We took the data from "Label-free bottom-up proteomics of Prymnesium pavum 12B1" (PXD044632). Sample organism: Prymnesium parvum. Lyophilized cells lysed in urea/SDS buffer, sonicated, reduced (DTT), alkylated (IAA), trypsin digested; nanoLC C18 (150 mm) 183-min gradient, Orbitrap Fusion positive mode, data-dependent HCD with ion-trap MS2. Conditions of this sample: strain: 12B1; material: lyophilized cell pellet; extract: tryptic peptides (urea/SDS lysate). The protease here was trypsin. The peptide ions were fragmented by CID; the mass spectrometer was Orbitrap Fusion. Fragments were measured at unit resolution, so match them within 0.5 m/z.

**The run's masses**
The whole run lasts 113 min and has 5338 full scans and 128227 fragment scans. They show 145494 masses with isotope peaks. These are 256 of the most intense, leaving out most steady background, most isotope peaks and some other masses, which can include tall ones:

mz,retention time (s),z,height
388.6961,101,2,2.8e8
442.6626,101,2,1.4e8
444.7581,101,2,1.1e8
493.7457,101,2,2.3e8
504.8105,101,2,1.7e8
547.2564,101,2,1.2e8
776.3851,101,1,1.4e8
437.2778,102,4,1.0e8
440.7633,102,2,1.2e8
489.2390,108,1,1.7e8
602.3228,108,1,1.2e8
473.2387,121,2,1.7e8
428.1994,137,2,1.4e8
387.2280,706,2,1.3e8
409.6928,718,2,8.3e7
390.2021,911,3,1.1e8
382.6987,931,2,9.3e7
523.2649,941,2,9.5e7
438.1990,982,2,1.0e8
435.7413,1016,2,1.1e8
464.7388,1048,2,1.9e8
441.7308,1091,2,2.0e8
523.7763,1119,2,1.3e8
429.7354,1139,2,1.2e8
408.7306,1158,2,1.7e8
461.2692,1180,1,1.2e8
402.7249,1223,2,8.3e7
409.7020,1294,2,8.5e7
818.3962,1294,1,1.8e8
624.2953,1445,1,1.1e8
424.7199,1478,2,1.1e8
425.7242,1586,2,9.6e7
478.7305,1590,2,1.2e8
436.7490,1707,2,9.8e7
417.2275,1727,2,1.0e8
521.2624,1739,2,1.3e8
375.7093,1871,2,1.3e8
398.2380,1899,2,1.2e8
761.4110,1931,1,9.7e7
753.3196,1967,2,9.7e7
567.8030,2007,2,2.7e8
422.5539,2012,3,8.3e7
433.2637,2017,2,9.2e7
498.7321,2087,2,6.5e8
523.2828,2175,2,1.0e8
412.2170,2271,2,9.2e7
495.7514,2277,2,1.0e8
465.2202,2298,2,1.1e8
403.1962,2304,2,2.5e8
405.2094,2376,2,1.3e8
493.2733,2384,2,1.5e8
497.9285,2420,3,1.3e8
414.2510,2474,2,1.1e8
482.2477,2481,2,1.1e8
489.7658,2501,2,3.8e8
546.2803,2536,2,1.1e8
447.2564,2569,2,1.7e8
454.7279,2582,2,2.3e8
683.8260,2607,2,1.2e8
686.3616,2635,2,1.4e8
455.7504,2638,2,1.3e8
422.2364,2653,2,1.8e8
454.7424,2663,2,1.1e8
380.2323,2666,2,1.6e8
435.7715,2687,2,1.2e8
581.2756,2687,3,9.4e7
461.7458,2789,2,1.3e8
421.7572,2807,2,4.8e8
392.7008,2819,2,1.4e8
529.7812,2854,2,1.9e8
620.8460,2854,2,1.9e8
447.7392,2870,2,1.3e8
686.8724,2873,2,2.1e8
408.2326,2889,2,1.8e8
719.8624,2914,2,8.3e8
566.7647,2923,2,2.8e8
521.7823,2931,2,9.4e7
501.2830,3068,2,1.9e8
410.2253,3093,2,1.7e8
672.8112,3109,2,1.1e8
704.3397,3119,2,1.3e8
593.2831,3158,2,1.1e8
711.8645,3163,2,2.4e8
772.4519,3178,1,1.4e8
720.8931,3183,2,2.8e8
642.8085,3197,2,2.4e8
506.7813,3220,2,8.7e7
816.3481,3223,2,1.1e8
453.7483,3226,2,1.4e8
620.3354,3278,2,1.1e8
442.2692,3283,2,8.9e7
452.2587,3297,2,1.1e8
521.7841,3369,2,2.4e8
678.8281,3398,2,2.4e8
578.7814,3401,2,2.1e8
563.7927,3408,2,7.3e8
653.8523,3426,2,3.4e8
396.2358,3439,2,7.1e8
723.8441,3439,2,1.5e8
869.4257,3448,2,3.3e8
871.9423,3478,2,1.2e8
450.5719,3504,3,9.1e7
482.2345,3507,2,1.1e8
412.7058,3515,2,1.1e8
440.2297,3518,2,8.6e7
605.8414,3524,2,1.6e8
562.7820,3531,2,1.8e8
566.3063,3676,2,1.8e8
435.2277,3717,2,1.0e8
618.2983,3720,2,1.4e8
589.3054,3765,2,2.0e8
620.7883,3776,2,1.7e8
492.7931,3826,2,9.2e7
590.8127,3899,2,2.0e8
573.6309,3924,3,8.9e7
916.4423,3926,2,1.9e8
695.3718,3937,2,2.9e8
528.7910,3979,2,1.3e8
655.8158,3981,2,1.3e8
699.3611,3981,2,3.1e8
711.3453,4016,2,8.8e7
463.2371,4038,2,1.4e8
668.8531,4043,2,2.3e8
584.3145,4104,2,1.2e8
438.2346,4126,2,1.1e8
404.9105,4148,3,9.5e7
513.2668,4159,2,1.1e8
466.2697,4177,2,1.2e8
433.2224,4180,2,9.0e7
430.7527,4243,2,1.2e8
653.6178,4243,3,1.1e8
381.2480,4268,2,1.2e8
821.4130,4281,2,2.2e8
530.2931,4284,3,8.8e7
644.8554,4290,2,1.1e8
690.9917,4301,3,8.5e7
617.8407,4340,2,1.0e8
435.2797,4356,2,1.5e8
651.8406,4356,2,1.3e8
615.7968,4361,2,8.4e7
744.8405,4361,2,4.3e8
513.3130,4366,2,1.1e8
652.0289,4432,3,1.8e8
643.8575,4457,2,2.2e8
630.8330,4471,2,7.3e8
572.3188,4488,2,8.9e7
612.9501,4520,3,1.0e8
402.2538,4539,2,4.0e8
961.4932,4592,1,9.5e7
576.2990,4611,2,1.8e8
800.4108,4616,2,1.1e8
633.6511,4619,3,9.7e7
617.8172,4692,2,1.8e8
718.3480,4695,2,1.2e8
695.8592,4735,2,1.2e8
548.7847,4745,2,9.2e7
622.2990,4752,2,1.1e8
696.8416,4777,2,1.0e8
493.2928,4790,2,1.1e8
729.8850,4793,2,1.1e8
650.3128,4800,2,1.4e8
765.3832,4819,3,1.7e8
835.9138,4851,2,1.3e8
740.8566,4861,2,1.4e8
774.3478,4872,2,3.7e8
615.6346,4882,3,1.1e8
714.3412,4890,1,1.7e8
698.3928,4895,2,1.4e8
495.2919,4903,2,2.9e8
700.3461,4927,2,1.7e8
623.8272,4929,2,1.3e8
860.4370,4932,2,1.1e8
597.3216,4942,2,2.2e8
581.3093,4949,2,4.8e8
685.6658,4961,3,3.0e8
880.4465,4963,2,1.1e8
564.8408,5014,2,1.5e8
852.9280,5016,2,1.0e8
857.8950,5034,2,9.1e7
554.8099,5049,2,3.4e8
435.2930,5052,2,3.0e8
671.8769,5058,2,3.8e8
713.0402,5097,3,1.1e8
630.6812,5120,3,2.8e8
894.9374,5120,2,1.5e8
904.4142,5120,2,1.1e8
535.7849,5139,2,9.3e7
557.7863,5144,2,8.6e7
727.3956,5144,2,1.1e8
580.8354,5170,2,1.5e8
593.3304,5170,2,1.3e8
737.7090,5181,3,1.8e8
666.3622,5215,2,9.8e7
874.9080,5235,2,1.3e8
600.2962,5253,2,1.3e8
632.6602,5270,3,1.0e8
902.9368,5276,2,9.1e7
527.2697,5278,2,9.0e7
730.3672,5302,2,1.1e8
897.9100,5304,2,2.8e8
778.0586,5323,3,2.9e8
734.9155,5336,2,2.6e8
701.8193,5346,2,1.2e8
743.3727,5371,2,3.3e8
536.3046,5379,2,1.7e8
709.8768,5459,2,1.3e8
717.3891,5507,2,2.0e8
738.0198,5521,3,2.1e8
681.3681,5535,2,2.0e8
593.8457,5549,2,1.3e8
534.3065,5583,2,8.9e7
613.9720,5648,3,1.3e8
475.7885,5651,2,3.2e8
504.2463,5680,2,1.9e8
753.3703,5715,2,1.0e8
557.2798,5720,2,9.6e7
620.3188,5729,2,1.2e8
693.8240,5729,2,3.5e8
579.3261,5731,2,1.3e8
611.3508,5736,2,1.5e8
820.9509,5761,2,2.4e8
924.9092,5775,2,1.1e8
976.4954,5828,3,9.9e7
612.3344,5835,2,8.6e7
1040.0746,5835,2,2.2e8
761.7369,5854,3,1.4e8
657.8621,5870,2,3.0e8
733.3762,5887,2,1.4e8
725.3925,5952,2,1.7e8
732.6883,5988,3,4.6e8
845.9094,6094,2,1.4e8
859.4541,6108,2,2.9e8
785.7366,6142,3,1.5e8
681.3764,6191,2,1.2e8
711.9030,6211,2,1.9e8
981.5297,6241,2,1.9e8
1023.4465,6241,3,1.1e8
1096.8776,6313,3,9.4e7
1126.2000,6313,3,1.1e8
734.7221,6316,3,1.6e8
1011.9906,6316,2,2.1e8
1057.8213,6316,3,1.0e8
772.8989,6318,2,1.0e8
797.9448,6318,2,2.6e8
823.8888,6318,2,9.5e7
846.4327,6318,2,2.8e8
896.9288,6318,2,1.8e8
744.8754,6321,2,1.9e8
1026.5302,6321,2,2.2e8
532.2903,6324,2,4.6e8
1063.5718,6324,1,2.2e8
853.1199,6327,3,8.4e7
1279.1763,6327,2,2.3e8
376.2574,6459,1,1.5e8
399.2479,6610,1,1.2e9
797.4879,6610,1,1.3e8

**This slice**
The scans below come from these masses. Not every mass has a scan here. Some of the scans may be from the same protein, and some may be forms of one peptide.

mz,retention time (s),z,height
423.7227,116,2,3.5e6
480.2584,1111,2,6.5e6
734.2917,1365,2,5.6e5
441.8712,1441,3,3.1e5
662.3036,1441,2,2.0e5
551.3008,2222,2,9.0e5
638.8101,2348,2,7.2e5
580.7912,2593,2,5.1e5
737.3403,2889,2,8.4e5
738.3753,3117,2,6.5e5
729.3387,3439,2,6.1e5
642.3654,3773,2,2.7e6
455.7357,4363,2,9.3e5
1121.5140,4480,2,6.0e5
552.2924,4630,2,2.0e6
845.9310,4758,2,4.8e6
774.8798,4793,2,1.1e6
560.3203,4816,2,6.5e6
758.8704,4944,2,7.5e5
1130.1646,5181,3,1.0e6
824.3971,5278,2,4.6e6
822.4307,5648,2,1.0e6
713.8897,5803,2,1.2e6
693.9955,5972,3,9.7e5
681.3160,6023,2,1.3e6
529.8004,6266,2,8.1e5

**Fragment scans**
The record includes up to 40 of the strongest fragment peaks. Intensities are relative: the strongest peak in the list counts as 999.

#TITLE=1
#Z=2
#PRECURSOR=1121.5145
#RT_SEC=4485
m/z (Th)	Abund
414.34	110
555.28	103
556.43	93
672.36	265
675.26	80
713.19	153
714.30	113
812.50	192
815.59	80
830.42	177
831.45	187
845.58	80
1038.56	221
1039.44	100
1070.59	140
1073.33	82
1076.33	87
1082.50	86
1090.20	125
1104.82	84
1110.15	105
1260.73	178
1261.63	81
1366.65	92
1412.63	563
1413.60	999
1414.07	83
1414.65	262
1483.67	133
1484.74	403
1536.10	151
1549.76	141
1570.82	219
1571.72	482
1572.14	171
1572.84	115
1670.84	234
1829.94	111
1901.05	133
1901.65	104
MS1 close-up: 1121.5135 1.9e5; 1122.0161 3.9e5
Assignments: y_12 (1412.63), b_7 (672.36), y_9 (1038.56), y_14 (1570.82), b_9-H2O (812.50), b_9 (830.42), y_13 (1483.67), y_4 (414.34), b_6-H2O (555.28), y_9 13C (1039.44)
Candidates:
#1 AAQC(cam)AAVSAPYNPYNSYAPAR | 90%

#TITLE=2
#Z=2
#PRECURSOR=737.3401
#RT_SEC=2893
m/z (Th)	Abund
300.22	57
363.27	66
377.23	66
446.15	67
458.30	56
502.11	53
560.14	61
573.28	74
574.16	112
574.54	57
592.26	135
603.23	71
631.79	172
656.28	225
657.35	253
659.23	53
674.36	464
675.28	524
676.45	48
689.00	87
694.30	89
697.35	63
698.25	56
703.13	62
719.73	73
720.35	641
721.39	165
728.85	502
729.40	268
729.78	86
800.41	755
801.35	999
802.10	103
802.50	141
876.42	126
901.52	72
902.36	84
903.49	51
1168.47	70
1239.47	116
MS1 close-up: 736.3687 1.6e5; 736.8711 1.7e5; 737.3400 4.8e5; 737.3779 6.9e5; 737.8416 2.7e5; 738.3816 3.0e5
Assignments: y_7 (800.41), b_6 (674.36), b_6-H2O (656.28), b_5 (573.28), y_8 (901.52), y_4 (446.15), b_4 (502.11)
Candidates:
#1 VLC(cam)EATPPC(cam)DGVR | 90%

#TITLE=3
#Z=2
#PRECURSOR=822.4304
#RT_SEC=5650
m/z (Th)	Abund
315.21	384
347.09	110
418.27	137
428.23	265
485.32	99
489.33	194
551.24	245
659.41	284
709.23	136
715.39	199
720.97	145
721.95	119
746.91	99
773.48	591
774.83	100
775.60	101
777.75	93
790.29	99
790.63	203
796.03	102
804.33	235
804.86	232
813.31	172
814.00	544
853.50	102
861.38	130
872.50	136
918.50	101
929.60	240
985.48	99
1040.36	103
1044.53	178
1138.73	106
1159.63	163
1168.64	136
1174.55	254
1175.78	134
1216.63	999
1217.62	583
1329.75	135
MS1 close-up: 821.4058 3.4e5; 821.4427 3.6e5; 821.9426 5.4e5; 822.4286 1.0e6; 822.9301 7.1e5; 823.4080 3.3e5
Assignments: y_13 (1216.63), y_8 (773.48), y_13 13C (1217.62), b_3 (315.21), y_7 (659.41), b_4 (428.23), y_10 (929.60), b_7 (715.39), y_5 (489.33), y_11 (1044.53), precursor-H2O^2 (813.31), y_12 (1159.63), y_4 (418.27), y_9 (872.50), y_14 (1329.75), b_9-H2O (853.50), b_5 (485.32), b_10 (985.48)
Candidates:
#1 SNLIGDDGVNGLASALK | 99%

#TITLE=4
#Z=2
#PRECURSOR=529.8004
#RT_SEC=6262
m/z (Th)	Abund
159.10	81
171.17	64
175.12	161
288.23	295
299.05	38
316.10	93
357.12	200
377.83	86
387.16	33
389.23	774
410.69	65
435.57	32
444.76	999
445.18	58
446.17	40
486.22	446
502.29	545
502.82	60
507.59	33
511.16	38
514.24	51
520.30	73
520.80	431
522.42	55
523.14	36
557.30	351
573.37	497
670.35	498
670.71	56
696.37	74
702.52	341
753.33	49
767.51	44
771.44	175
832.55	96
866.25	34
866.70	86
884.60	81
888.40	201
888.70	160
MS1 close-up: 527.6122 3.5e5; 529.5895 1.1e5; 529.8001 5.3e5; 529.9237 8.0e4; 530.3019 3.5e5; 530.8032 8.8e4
Assignments: y_7^2 (444.76), y_3 (389.23), y_4 (502.29), b_6 (670.35), y_5 (573.37), b_4 (486.22), precursor-H2O^2 (520.80), b_5 (557.30), y_6 (702.52), y_2 (288.23), y_7 (888.40), b_3 (357.12), b_7 (771.44), y_1 (175.12), b_8 (884.60), imm(W) (159.10), b_2 (171.17), b_7-H2O (753.33)
Candidates:
#1 GLWEALTLR | 99%

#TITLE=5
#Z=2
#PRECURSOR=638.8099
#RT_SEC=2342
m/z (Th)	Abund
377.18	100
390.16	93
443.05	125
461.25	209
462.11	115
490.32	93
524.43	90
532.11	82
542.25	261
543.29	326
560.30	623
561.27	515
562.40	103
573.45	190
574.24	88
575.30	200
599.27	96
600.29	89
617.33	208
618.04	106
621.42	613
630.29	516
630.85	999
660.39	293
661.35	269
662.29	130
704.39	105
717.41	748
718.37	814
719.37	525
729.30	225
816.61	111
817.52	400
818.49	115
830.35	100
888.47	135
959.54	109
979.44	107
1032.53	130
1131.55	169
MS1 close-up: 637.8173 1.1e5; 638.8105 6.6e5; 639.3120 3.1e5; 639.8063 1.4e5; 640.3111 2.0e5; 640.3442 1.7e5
Assignments: y_7 (717.41), b_6 (560.30), precursor-H2O^2 (630.29), y_6 (660.39), b_6-H2O (542.25), b_5 (461.25), b_7 (617.33), y_5 (573.45), b_10 (888.47), y_8 (816.61), b_8 (704.39), b_7-H2O (599.27), b_4 (390.16)
Candidates:
#1 GTC(cam)AAVGSPSELK | 99%

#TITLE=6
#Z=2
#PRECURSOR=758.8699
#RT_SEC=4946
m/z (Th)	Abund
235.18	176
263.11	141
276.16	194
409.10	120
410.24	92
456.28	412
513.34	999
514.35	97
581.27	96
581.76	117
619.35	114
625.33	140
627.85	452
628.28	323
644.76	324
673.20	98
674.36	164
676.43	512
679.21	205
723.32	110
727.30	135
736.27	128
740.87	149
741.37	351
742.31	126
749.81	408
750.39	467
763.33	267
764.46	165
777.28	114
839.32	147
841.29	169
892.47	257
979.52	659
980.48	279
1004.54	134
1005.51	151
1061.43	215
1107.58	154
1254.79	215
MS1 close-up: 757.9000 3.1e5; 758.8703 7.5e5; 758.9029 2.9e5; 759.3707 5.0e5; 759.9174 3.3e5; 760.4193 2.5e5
Assignments: y_5 (513.34), y_9 (979.52), y_6 (676.43), y_11^2 (627.85), y_4 (456.28), precursor-H2O^2 (749.81), y_9 13C (980.48), y_7 (763.33), y_8 (892.47), b_9 (1061.43), a_2 (235.18), b_7 (841.29), y_7 13C (764.46), y_10 (1107.58), b_2 (263.11), b_5 (625.33), b_8 (1004.54), b_6-H2O (736.27), y_5 13C (514.35), b_3 (410.24)
Candidates:
#1 YVFQSESYGPLAR | 99%

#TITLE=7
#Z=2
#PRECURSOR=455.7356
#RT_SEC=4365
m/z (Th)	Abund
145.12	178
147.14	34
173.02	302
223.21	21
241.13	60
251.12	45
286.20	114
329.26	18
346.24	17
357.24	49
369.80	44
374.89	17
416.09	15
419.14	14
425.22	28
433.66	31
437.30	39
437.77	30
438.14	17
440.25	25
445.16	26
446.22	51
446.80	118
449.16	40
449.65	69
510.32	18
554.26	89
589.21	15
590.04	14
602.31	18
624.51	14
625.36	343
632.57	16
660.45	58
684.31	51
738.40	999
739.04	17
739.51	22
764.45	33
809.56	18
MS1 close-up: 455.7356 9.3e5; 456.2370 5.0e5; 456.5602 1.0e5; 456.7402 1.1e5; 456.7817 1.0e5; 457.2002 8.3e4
Assignments: y_6 (738.40), y_5 (625.36), b_2 (173.02), a_2 (145.12), precursor-H2O^2 (446.80), b_3 (286.20), y_4 (554.26), b_4 (357.24), y_6^2 (369.80), y_1 (147.14), b_7 (764.45), y_3 (425.22)
Candidates:
#1 TALAEFMK | 99%

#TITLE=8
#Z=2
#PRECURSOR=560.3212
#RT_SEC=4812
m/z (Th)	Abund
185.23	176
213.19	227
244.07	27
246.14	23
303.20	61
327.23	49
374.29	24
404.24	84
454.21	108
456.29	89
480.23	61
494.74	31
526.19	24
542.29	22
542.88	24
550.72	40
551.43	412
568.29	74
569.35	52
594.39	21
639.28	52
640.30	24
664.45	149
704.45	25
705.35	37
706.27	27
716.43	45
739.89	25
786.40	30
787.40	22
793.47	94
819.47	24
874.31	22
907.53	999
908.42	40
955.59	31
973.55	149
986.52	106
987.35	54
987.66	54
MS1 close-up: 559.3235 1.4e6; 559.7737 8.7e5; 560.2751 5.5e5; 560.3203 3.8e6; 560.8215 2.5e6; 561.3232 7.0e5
Assignments: y_8 (907.53), b_2 (213.19), a_2 (185.23), y_6 (664.45), b_9 (973.55), y_8^2 (454.21), y_7 (793.47), b_4 (456.29), y_4 (404.24), y_3 (303.20), b_5 (569.35), b_3 (327.23), b_6 (716.43), y_8 13C (908.42), b_9-H2O (955.59), y_2 (246.14)
Candidates:
#1 LVNELFTGVK | 99%

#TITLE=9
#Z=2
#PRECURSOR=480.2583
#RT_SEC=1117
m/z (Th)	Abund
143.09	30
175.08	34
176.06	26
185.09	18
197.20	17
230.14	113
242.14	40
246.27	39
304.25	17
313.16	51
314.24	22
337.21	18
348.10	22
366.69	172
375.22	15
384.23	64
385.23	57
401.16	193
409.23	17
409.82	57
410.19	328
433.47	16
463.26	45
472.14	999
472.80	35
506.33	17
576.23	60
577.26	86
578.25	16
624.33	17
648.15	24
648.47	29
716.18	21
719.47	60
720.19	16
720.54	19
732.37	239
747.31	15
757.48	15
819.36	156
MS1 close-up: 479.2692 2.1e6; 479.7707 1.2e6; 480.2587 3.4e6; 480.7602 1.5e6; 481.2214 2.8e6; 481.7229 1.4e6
Assignments: no assignments
Candidates: unknown

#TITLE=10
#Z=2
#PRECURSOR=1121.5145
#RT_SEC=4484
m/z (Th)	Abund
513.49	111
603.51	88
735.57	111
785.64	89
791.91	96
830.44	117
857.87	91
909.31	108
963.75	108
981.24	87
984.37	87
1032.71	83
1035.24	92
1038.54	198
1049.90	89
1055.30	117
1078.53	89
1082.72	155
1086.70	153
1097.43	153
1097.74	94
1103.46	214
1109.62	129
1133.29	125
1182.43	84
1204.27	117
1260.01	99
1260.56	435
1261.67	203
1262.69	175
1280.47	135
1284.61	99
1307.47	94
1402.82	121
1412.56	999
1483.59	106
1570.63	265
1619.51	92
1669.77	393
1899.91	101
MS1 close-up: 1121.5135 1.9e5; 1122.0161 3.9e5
The same precursor as scan 1 and at about the same time. Shared peaks include scan 1's b_9, y_9, y_12, y_13 and y_14.
Assignments: y_12 (1412.56), y_15 (1669.77), y_14 (1570.63), y_9 (1038.54), b_9 (830.44), b_12 (1204.27), b_10-H2O (909.31), y_13 (1483.59), b_18 (1899.91), b_13-NH3 (1284.61)
Candidates:
#1 AAQC(cam)AAVSAPYNPYNSYAPAR | 90%

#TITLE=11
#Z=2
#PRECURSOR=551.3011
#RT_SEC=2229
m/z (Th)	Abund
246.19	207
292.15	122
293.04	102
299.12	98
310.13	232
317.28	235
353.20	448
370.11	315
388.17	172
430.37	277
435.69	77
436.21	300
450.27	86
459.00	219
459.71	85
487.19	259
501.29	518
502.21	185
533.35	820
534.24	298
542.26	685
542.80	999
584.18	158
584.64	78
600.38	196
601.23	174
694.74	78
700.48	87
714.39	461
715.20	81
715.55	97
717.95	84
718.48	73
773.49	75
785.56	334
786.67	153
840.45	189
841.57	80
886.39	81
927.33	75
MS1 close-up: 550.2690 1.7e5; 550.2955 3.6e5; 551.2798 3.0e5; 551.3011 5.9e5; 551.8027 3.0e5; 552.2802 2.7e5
Assignments: precursor-H2O^2 (542.80), y_5 (501.29), y_7 (714.39), y_8 (785.56), b_5-H2O (370.11), y_4 (430.37), y_3 or b_4 (317.28), y_2 (246.19), y_6 (600.38), b_5 (388.17), b_7-NH3 (584.18), y_8 13C (786.67), b_4-H2O or y_3-H2O (299.12), y_7 13C (715.20), y_9 (886.39), b_11 (927.33)
Candidates:
#1 SGATANVALAAR | 99%

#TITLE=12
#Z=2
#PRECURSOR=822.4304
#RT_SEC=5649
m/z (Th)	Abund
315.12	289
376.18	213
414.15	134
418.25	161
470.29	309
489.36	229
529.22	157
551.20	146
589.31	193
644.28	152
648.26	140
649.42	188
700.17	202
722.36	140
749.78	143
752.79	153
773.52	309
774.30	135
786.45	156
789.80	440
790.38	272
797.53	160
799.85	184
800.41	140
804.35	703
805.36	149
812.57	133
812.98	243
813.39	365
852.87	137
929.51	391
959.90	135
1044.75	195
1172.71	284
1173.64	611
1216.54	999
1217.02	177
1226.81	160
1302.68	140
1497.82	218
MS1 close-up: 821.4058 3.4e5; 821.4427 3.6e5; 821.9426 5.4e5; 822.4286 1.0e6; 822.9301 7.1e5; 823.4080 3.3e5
Same precursor as scan 3 and at about the same time. The peaks in common include that scan's b_3, y_4, y_5, y_8, y_10, y_11 and y_13.
Assignments: y_13 (1216.54), y_10 (929.51), precursor-H2O^2 (813.39), y_8 (773.52), b_3 (315.12), y_5 (489.36), b_16 (1497.82), y_11 (1044.75), y_4 (418.25), b_13 (1226.81)
Candidates:
#1 SNLIGDDGVNGLASALK | 99%

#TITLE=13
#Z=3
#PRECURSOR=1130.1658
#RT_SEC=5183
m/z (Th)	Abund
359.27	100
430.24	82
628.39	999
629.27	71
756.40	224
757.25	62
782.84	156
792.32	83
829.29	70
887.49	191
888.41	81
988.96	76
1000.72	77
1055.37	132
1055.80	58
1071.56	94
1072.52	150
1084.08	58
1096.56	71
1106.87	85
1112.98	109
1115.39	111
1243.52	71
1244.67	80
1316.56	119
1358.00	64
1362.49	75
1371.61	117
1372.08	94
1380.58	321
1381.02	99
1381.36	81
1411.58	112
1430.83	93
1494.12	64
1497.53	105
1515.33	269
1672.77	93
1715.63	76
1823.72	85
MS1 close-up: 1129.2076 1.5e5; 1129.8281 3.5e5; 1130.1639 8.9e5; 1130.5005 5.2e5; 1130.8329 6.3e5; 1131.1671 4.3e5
Assignments: y_6 (628.39), b_27^2 (1380.58), b_30^2 (1515.33), y_7 (756.40), y_8 (887.49), b_22^2 (1072.52), b_26^2 (1316.56), b_27-H2O^2 (1371.61), y_3 (359.27), b_17 (1672.77), y_12 (1430.83), y_4 (430.24), y_8 13C (888.41), y_11 (1244.67), y_9 (1000.72), y_6 13C (629.27), y_28^2 (1494.12), y_25^2 (1358.00), y_7 13C (757.25)
Candidates:
#1 ASSGVSANPHFSNTDAEGGGNWEDIMQPTAPSR as its M+1 isotope | 90%

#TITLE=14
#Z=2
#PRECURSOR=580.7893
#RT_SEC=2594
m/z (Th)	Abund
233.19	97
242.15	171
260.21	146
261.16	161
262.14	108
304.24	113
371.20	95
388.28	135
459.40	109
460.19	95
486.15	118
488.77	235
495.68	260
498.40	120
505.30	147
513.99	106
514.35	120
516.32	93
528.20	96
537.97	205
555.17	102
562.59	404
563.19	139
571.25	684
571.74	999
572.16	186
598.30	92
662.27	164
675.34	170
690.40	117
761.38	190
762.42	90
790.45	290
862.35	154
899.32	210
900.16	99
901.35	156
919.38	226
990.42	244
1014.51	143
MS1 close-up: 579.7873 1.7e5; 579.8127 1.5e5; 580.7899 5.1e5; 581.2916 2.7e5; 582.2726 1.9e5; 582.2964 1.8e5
Assignments: precursor-H2O^2 (571.74), y_7 (790.45), y_9 (990.42), y_8 (919.38), b_3 (242.15), y_6 (675.34), b_9 (901.35), y_2 (260.21), b_10 (1014.51), y_3 (388.28), b_5 (486.15), y_4 (459.40), b_6-H2O (555.17), b_4 (371.20)
Candidates:
#1 GLAEDSEAQIK | 99%

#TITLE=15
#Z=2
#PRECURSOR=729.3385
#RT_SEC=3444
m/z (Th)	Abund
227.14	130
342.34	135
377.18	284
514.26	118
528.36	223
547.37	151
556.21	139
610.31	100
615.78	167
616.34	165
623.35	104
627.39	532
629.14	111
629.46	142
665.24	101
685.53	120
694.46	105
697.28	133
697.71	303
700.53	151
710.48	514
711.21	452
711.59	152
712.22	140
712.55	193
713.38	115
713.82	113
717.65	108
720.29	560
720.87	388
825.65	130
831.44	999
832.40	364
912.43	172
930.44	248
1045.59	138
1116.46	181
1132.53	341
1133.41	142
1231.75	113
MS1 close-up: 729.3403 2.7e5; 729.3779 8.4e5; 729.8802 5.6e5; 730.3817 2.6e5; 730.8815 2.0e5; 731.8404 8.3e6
Assignments: precursor-H2O^2 (720.29), y_3 (377.18), b_5-H2O (528.36), y_10 (1116.46), y_8 (912.43), y_5 (547.37), b_3 (342.34), y_6 (694.46), y_11^2 (623.35)
Candidates:
#1 LVEGM(ox)SMM(ox)GLTTR | 90%
#2 LVEGM(ox)SM(ox)MGLTTR | 5%
The peaks do not settle the modification site.

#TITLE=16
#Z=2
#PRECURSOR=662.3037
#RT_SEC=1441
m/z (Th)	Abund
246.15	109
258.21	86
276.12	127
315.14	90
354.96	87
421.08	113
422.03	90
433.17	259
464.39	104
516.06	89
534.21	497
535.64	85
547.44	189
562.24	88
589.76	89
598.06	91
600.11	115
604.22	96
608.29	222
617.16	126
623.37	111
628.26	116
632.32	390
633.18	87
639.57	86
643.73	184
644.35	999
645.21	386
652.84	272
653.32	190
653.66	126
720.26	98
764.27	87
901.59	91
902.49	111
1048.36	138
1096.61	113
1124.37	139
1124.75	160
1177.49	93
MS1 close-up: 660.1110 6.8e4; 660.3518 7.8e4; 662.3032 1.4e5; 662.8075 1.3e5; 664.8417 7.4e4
Assignments: precursor-H2O^2 (653.32), y_9 (1124.37), b_9 (1048.36), y_2 (276.12), b_6 (720.26), y_5 (604.22), b_10 (1177.49), b_3 (315.14)
Candidates:
#1 AKDFEEQAEEK | 99%

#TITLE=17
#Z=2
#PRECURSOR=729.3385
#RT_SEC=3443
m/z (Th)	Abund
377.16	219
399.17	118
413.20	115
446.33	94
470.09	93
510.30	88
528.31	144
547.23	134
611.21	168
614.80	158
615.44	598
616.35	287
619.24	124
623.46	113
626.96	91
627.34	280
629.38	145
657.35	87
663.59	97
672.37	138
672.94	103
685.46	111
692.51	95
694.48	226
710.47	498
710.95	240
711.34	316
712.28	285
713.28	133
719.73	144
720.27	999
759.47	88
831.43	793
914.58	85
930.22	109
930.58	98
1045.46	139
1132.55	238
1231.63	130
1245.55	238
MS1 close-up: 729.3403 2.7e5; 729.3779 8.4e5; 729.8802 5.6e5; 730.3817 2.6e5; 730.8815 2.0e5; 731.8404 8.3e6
Same precursor as scan 15 and at about the same time. The peaks in common include scan 15's y_3, y_5 and y_11^2.
Assignments: precursor-H2O^2 (720.27), y_11 (1245.55), y_3 (377.16), y_5 (547.23), b_4 (399.17), y_7^2 (413.20), y_11^2 (623.46), y_12^2 (672.94)
Candidates:
#1 LVEGM(ox)SMM(ox)GLTTR | 80%
#2 LVEGMSM(ox)M(ox)GLTTR | 15%
#3 LVEGM(ox)SM(ox)MGLTTR | 5%
The peaks do not settle the modification site.

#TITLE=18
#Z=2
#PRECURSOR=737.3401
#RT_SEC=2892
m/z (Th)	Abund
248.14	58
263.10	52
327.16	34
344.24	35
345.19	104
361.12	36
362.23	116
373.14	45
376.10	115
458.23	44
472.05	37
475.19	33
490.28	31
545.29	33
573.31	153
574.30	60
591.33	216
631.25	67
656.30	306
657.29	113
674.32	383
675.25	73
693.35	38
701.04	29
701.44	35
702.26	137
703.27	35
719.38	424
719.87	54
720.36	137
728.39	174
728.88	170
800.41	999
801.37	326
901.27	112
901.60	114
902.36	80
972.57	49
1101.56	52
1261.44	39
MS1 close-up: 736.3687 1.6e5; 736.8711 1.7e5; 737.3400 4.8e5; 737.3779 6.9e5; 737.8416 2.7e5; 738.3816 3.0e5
Same precursor as scan 2 and at about the same time. The peaks in common include that scan's b_5, b_6, y_7 and y_8.
Assignments: y_7 (800.41), b_6 (674.32), y_7 13C (801.37), b_6-H2O (656.30), precursor-H2O^2 (728.39), b_5 (573.31), y_8 (901.60), b_6-H2O 13C (657.29), a_3 (345.19), b_6 13C (675.25), y_11^2 (631.25), b_5 13C (574.30), y_10 (1101.56), y_9 (972.57), b_3 (373.14), y_11 (1261.44), a_5 (545.29)
Candidates:
#1 VLC(cam)EATPPC(cam)DGVR | 99%

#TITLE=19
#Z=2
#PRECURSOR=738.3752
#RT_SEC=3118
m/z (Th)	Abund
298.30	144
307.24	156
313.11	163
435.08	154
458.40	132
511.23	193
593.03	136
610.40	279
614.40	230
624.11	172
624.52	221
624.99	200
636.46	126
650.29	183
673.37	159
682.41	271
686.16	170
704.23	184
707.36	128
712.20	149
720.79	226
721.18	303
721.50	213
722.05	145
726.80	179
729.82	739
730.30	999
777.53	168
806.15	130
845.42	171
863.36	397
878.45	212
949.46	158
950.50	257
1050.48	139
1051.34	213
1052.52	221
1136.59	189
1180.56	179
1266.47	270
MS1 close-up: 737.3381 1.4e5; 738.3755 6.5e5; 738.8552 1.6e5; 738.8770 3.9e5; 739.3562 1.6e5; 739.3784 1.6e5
Assignments: precursor-NH3^2 (730.30), y_8 (878.45), y_7 (777.53), y_9 (949.46), y_2 (307.24), y_4 (435.08), b_3 (298.30), y_10 (1050.48)
Candidates:
#1 LPSGATATQTLGAC(cam)K | 99%

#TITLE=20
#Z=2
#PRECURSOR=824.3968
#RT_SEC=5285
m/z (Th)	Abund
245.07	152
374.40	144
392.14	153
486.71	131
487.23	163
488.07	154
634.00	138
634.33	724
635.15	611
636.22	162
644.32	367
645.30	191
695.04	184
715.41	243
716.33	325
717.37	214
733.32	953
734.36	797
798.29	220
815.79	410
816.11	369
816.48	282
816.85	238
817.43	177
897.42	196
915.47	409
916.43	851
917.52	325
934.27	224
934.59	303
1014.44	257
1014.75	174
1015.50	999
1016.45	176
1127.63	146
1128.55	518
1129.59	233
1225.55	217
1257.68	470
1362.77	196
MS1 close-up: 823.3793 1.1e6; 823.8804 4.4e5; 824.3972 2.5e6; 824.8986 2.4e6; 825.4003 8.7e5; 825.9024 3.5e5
Assignments: y_6 (733.32), y_5 (634.33), precursor-H2O^2 (815.79), b_9 (915.47), b_6 (644.32), b_8 (816.48), b_10 (1014.44), b_7 (715.41), b_8-H2O (798.29), b_9-H2O (897.42), b_6 13C (645.30), y_3 (392.14), b_11 (1127.63)
Candidates:
#1 SAKDELATVVLEDEE | 99%

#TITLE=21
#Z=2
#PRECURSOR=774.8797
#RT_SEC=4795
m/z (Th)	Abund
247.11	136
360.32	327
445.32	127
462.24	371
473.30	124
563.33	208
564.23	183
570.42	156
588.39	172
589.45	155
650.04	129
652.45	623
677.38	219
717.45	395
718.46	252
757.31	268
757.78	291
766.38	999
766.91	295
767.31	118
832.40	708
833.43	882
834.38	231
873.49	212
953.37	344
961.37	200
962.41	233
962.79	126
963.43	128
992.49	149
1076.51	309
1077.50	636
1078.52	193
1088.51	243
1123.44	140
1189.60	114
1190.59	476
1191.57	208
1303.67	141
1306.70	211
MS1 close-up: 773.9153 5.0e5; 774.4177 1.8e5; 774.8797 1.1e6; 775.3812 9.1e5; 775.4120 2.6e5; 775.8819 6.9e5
Assignments: y_8 (832.40), b_11 (1190.59), b_6 (717.45), b_3 (360.32), y_10 (1076.51), y_5 (563.33), b_11 13C (1191.57), y_9 (961.37), b_5 (588.39), b_5-H2O (570.42), b_2 (247.11), a_4 (445.32), b_4 (473.30), y_11 (1189.60)
Candidates:
#1 FVLLDEPTAGM(ox)DPK | 99%

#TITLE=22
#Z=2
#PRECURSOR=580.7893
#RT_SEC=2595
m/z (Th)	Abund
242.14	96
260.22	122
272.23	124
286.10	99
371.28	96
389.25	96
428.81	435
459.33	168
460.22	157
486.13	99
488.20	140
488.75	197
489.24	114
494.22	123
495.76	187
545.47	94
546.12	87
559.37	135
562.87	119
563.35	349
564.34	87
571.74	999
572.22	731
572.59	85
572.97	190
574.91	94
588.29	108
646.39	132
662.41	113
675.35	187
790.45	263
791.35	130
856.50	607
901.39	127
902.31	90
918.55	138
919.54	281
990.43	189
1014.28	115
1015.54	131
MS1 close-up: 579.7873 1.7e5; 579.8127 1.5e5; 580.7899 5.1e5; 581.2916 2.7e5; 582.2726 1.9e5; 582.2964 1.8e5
Same precursor as scan 14 and at about the same time. Shared peaks include scan 14's b_5, b_9, y_2, y_4, y_6, y_7, y_8 and y_9.
Assignments: precursor-H2O^2 (571.74), y_8 (919.54), y_7 (790.45), y_9 (990.43), y_6 (675.35), y_9^2 (495.76), y_4 (459.33), y_7 13C (791.35), b_9 (901.39), y_2 (260.22), y_5 (588.29), b_5 (486.13), b_3 (242.14), b_4 or y_3-NH3 (371.28), b_9 13C (902.31)
Candidates:
#1 GLAEDSEAQIK | 99%

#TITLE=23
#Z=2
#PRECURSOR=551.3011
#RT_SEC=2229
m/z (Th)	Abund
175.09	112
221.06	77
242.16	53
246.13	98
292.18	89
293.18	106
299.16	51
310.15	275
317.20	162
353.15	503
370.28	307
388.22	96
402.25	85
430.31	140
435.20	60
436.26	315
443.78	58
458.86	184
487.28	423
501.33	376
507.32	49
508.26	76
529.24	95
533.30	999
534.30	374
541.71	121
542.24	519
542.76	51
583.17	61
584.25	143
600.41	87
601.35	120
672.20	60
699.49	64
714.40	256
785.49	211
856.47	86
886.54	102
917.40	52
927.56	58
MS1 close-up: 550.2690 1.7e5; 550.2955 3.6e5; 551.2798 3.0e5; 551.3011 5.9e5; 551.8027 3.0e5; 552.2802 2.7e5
Same precursor as scan 11 and at about the same time. Recurring here: that scan's b_5, b_11, y_2, y_4, y_5, y_6, y_7 and y_9.
Assignments: precursor-H2O^2 (542.24), y_5 (501.33), b_5-H2O (370.28), y_7 (714.40), y_8 or b_9 (785.49), b_4 or y_3 (317.20), b_7-NH3 (584.25), y_4 (430.31), b_7 (601.35), y_1 (175.09), y_9 (886.54), y_2 (246.13), b_5 (388.22), y_6 (600.41), b_10 (856.47), b_7-H2O (583.17), y_9^2 (443.78), b_11 (927.56), b_4-H2O (299.16)
Candidates:
#1 SGATANVALAAR | 99%

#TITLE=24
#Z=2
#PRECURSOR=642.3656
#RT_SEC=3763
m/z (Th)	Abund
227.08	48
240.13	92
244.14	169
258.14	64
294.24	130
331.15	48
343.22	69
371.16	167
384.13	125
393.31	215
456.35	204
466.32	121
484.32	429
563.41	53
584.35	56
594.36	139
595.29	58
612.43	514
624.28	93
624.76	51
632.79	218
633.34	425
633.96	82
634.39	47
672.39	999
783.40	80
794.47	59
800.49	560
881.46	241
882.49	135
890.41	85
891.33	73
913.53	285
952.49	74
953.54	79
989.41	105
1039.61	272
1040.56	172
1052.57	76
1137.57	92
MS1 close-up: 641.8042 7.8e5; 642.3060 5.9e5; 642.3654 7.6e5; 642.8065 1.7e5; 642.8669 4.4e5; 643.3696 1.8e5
Assignments: y_7 (672.39), y_8 (800.49), b_6 (612.43), b_5 (484.32), precursor-H2O^2 (633.34), y_9 (913.53), a_5 (456.35), b_4 (371.16), b_6-H2O (594.36), b_5-H2O (466.32), b_12 (1137.57), b_3-H2O (240.13), y_8-NH3 (783.40), a_4 (343.22), b_3 (258.14), a_6 (584.35)
Candidates:
#1 GSLLLQPNGASVK | 90%

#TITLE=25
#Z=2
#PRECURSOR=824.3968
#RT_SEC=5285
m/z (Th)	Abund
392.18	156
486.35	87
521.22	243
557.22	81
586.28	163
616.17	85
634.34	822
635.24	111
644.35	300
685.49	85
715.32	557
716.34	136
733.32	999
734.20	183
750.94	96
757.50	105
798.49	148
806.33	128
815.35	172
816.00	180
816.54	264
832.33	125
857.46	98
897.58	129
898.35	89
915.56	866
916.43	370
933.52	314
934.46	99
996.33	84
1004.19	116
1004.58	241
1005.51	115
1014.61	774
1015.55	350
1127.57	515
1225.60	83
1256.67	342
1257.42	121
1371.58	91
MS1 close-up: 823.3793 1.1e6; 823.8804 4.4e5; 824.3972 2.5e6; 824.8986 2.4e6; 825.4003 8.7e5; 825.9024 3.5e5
The same precursor as scan 20 and at about the same time. Recurring here: that scan's b_7, b_8, b_9, b_10, b_11, y_3, y_5 and y_6.
Assignments: y_6 (733.32), b_9 (915.56), y_5 (634.34), b_10 (1014.61), b_7 (715.32), b_11 (1127.57), b_9 13C (916.43), b_10 13C (1015.55), b_12 (1256.67), y_8 (933.52), b_6 (644.35), b_8 (816.54), y_4 (521.22), y_9 (1004.58), y_6 13C (734.20), precursor-H2O^2 (815.35), y_3 (392.18), b_8-H2O (798.49), b_7 13C (716.34), b_9-H2O (897.58), y_7 (832.33), y_9 13C (1005.51), y_5 13C (635.24), y_8 13C (934.46), b_14^2 (750.94)
Candidates:
#1 SAKDELATVVLEDEE | 99%

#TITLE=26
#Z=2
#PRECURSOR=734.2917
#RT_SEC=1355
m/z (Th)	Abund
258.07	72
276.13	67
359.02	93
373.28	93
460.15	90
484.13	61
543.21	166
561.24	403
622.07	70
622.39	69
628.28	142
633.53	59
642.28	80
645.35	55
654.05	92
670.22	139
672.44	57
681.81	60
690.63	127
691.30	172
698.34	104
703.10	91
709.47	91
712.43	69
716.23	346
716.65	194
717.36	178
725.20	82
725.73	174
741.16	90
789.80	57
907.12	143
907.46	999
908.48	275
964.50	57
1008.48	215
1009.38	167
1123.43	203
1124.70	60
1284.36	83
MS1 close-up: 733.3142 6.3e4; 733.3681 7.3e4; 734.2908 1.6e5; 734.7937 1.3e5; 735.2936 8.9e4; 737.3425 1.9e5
Assignments: y_8 (907.46), b_5 (561.24), y_8 13C (908.48), y_9 (1008.48), y_10 (1123.43), y_9 13C (1009.38), b_5-H2O (543.21), y_6 (709.47), b_4 (460.15), precursor-H2O^2 (725.20), y_11^2 (642.28), y_5 (622.39), y_12-H2O^2 (681.81)
Candidates:
#1 SPC(cam)DTPTSSEAC(cam)R | 99%

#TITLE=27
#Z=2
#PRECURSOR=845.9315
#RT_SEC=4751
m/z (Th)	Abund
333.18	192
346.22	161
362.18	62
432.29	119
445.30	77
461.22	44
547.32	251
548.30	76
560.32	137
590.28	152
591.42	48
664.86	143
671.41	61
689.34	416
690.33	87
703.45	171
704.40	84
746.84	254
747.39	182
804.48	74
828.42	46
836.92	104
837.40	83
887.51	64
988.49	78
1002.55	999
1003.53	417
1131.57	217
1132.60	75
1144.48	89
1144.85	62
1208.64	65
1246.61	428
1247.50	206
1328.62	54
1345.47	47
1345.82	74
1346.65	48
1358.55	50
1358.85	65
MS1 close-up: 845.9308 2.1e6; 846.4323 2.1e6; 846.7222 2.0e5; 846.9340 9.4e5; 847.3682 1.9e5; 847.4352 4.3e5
Assignments: y_10 (1002.55), y_12 (1246.61), y_10 13C (1003.53), b_6 (689.34), y_14^2 (746.84), y_5 (547.32), y_11 (1131.57), y_12 13C (1247.50), y_3 (333.18), y_7 (703.45), b_3 (346.22), b_5 (560.32), y_4 (432.29), precursor-H2O^2 (836.92), b_11 (1144.48), b_6 13C (690.33), y_7 13C (704.40), b_9 (988.49), b_4 (445.30), y_5 13C (548.30), y_11 13C (1132.60), y_13 (1345.82), y_8 (804.48), b_13 (1358.85), b_6-H2O (671.41), y_13-NH3 (1328.62), y_13 13C (1346.65)
Candidates:
#1 VVFVDEPTTGVDVGTR | 99%

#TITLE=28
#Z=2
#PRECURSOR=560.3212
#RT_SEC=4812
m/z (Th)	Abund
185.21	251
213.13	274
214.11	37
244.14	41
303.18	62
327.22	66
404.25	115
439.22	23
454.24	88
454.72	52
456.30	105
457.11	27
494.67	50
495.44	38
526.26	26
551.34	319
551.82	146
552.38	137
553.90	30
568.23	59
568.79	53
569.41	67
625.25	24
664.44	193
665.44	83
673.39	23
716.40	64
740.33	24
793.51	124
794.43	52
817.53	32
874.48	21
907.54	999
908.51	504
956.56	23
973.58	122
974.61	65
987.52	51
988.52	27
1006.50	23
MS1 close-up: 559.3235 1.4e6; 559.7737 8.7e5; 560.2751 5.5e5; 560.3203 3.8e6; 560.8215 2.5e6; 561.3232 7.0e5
The same precursor as scan 8 and at about the same time. Recurring here: scan 8's b_6, b_9, y_3, y_4, y_6, y_7, y_8 and y_8^2.
Assignments: y_8 (907.54), y_8 13C (908.51), b_2 (213.13), a_2 (185.21), y_6 (664.44), y_7 (793.51), b_9 (973.58), y_4 (404.25), b_4 (456.30), y_8^2 (454.24), y_6 13C (665.44), b_5 (569.41), b_3 (327.22), b_9 13C (974.61), b_6 (716.40), y_3 (303.18), y_7 13C (794.43), b_7 (817.53), b_4 13C (457.11), b_4-NH3 (439.22), y_9 (1006.50), b_9-NH3 (956.56), b_8 (874.48)
Candidates:
#1 LVNELFTGVK | 99%

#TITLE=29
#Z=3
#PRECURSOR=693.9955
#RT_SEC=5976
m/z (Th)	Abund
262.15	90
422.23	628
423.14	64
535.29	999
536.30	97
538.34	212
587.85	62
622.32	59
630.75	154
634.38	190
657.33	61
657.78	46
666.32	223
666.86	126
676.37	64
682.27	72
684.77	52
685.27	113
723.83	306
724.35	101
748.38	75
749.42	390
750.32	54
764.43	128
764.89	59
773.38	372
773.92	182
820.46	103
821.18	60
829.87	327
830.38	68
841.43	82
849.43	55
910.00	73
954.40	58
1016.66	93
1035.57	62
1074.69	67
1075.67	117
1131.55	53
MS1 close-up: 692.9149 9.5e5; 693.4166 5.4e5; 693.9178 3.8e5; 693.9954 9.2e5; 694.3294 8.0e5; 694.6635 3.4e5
Assignments: y_4 (535.29), y_3 (422.23), y_6 (749.42), b_14^2 (773.38), b_15^2 (829.87), b_13^2 (723.83), b_12^2 (666.32), y_5 (634.38), b_11^2 (630.75), b_14-H2O^2 (764.43), y_7 (820.46), y_4 13C (536.30), b_9 (1016.66), y_2 (262.15), y_14^2 (841.43), b_16^2 (910.00), y_3 13C (423.14), b_12-H2O^2 (657.33), b_15-H2O^2 (821.18), y_16^2 (954.40), y_6 13C (750.32), b_10 (1131.55)
Candidates:
#1 ATLLTTHFMDEADVLC(cam)SR | 99%

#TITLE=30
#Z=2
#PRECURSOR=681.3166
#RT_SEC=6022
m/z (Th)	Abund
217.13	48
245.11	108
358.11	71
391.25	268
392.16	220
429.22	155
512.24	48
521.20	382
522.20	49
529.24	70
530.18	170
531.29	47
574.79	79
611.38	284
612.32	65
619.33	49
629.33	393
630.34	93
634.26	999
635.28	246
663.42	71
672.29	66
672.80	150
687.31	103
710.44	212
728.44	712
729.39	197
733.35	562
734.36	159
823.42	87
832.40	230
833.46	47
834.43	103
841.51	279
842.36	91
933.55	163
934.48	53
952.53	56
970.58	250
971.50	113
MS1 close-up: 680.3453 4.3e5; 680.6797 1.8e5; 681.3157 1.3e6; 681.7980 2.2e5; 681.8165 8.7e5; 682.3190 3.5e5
Relative to scan 20, this peptide measures about 286.16 Da lighter. Recurring here: that scan's y_3, y_5 and y_6. Moved by the same mass: scan 20's b_6 to 358.11 (b_3 here), b_7 to 429.22 (b_4 here), b_8 to 530.18 (b_5 here), b_9 to 629.33 (b_6 here), b_10 to 728.44 (b_7 here).
Assignments: y_5 (634.26), b_7 (728.44), y_6 (733.35), b_6 (629.33), y_4 (521.20), b_6-H2O (611.38), b_8 (841.51), b_9 (970.58), y_5 13C (635.28), y_7 (832.40), y_3 (392.16), b_7-H2O (710.44), b_7 13C (729.39), b_5 (530.18), y_8 (933.55), y_6 13C (734.36), b_4 (429.22), b_9 13C (971.50), b_2 (245.11), b_6 13C (630.34), b_8 13C (842.36), b_8-H2O (823.42), b_3 (358.11), precursor-H2O^2 (672.29), b_9-H2O (952.53), y_8 13C (934.48), y_4 13C (522.20), b_5-H2O (512.24), a_2 (217.13), y_7 13C (833.46), b_5 13C (531.29)
Candidates:
#1 DELATVVLEDEE | 99%

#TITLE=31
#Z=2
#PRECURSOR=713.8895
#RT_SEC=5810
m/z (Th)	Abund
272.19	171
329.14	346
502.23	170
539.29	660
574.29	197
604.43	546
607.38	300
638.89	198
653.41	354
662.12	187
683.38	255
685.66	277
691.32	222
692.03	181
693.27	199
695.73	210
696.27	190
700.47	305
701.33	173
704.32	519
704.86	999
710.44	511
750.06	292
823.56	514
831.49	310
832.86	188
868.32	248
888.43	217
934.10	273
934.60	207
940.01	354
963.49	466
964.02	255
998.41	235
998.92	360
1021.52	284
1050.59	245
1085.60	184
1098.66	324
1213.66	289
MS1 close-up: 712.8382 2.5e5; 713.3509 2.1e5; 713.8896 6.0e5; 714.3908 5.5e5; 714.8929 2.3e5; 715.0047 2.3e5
Assignments: precursor-H2O^2 (704.86), y_5 (539.29), b_5 (604.43), y_8 (823.56), y_7 (710.44), y_6 (653.41), y_3 (329.14), b_10 (1098.66), y_11^2 (607.38), y_11 (1213.66), y_10 (1050.59), b_8 (888.43), y_2 (272.19)
Candidates:
#1 NVYNLLGNPLGPR | 99%

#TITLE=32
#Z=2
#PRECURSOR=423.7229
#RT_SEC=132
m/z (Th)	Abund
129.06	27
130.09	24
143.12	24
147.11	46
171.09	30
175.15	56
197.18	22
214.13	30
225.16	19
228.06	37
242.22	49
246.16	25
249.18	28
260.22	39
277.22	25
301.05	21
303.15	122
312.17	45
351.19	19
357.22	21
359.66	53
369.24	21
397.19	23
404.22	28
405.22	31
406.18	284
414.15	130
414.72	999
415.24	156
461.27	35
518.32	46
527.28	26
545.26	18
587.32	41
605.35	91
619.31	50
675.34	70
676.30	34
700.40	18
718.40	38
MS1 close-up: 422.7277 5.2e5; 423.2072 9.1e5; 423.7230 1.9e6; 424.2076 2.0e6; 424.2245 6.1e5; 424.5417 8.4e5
Assignments: precursor-H2O^2 (414.72), y_2 (303.15), y_6 (605.35), y_1 (175.15), b_2 (242.22), y_5 (518.32), b_3-NH3 (312.17), y_6-H2O (587.32), y_7 (718.40), y_4 (461.27), a_2 (214.13), y_3 (404.22), b_6-NH3 (527.28), b_4-NH3 (369.24), b_2-NH3 (225.16), y_7-H2O (700.40)
Candidates:
#1 QLSGGTQR | 99%

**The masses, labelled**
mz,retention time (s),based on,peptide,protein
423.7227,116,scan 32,QLSGGTQR,ABC transporter domain-containing protein (A0AB34IXV1)
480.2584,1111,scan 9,no label,-
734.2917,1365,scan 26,SPC(cam)DTPTSSEAC(cam)R,Apple domain-containing protein (A0AB34ICG1)
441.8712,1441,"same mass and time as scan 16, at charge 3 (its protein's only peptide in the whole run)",AKDFEEQAEEK,Cation/H+ exchanger domain-containing protein (A0AB34JJI6) (rests on one peptide)
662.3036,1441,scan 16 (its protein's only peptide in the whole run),AKDFEEQAEEK,Cation/H+ exchanger domain-containing protein (A0AB34JJI6) (rests on one peptide)
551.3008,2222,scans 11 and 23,SGATANVALAAR,Apple domain-containing protein (A0AB34ICG1)
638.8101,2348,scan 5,GTC(cam)AAVGSPSELK,ABC transporter domain-containing protein (A0AB34IXV1)
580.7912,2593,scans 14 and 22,GLAEDSEAQIK,Apple domain-containing protein (A0AB34ICG1)
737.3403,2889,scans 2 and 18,VLC(cam)EATPPC(cam)DGVR,Apple domain-containing protein (A0AB34ICG1)
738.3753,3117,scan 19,LPSGATATQTLGAC(cam)K,Apple domain-containing protein (A0AB34ICG1)
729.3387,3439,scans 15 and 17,LVEGM(ox)SMM(ox)GLTTR (site uncertain),ABC transporter domain-containing protein (A0AB34IXV1)
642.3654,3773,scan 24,GSLLLQPNGASVK,ABC transporter domain-containing protein (A0AB34IXV1)
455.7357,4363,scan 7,TALAEFMK,Uncharacterized protein (A0AB34IFJ2)
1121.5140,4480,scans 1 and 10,AAQC(cam)AAVSAPYNPYNSYAPAR,Apple domain-containing protein (A0AB34ICG1)
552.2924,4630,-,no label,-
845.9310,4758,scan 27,VVFVDEPTTGVDVGTR,ABC transporter domain-containing protein (A0AB34IXV1)
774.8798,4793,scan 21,FVLLDEPTAGM(ox)DPK,ABC transporter domain-containing protein (A0AB34IXV1)
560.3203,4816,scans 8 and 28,LVNELFTGVK,ABC transporter domain-containing protein (A0AB34IXV1)
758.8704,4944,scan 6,YVFQSESYGPLAR,Uncharacterized protein (A0AB34IFJ2)
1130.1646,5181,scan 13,ASSGVSANPHFSNTDAEGGGNWEDIMQPTAPSR as its M+1 isotope,Uncharacterized protein (A0AB34IFJ2)
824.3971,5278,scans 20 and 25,SAKDELATVVLEDEE,Ribosomal subunit interface protein (A0AB34J4M6)
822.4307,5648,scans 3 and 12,SNLIGDDGVNGLASALK,Apple domain-containing protein (A0AB34ICG1)
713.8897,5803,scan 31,NVYNLLGNPLGPR,Uncharacterized protein (A0AB34IFJ2)
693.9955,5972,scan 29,ATLLTTHFMDEADVLC(cam)SR,ABC transporter domain-containing protein (A0AB34IXV1)
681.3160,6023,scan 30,DELATVVLEDEE,Ribosomal subunit interface protein (A0AB34J4M6)
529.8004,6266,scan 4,GLWEALTLR,ABC transporter domain-containing protein (A0AB34IXV1)

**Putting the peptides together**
- Scans 1, 2, 3, 10, 11, 12, 14, 18, 19, 22, 23 and 26: 7 peptides of Apple domain-containing protein (AB1Y20_016331, A0AB34ICG1). These scans cover residues 385-399, 1002-1014, 1127-1147, 1793-1804, 1968-1980, 2023-2033 and 2211-2227 of its 2262 residues.
- Scans 4, 5, 8, 15, 17, 21, 24, 27, 28, 29 and 32: 9 peptides of ABC transporter domain-containing protein (AB1Y20_007503, A0AB34IXV1). These scans cover residues 267-279, 475-487, 641-654, 671-688, 695-707, 1419-1427, 1467-1474, 1489-1504 and 1586-1595 of its 1684 residues.
- Scans 6, 7, 13 and 31: 4 peptides of Uncharacterized protein (AB1Y20_013925, A0AB34IFJ2). These scans cover residues 236-248, 275-282 and 300-345 of its 829 residues.
- Scans 20, 25 and 30: 2 peptides of Ribosomal subunit interface protein (AB1Y20_003707, A0AB34J4M6). These scans cover residues 145-159 of its 159 residues.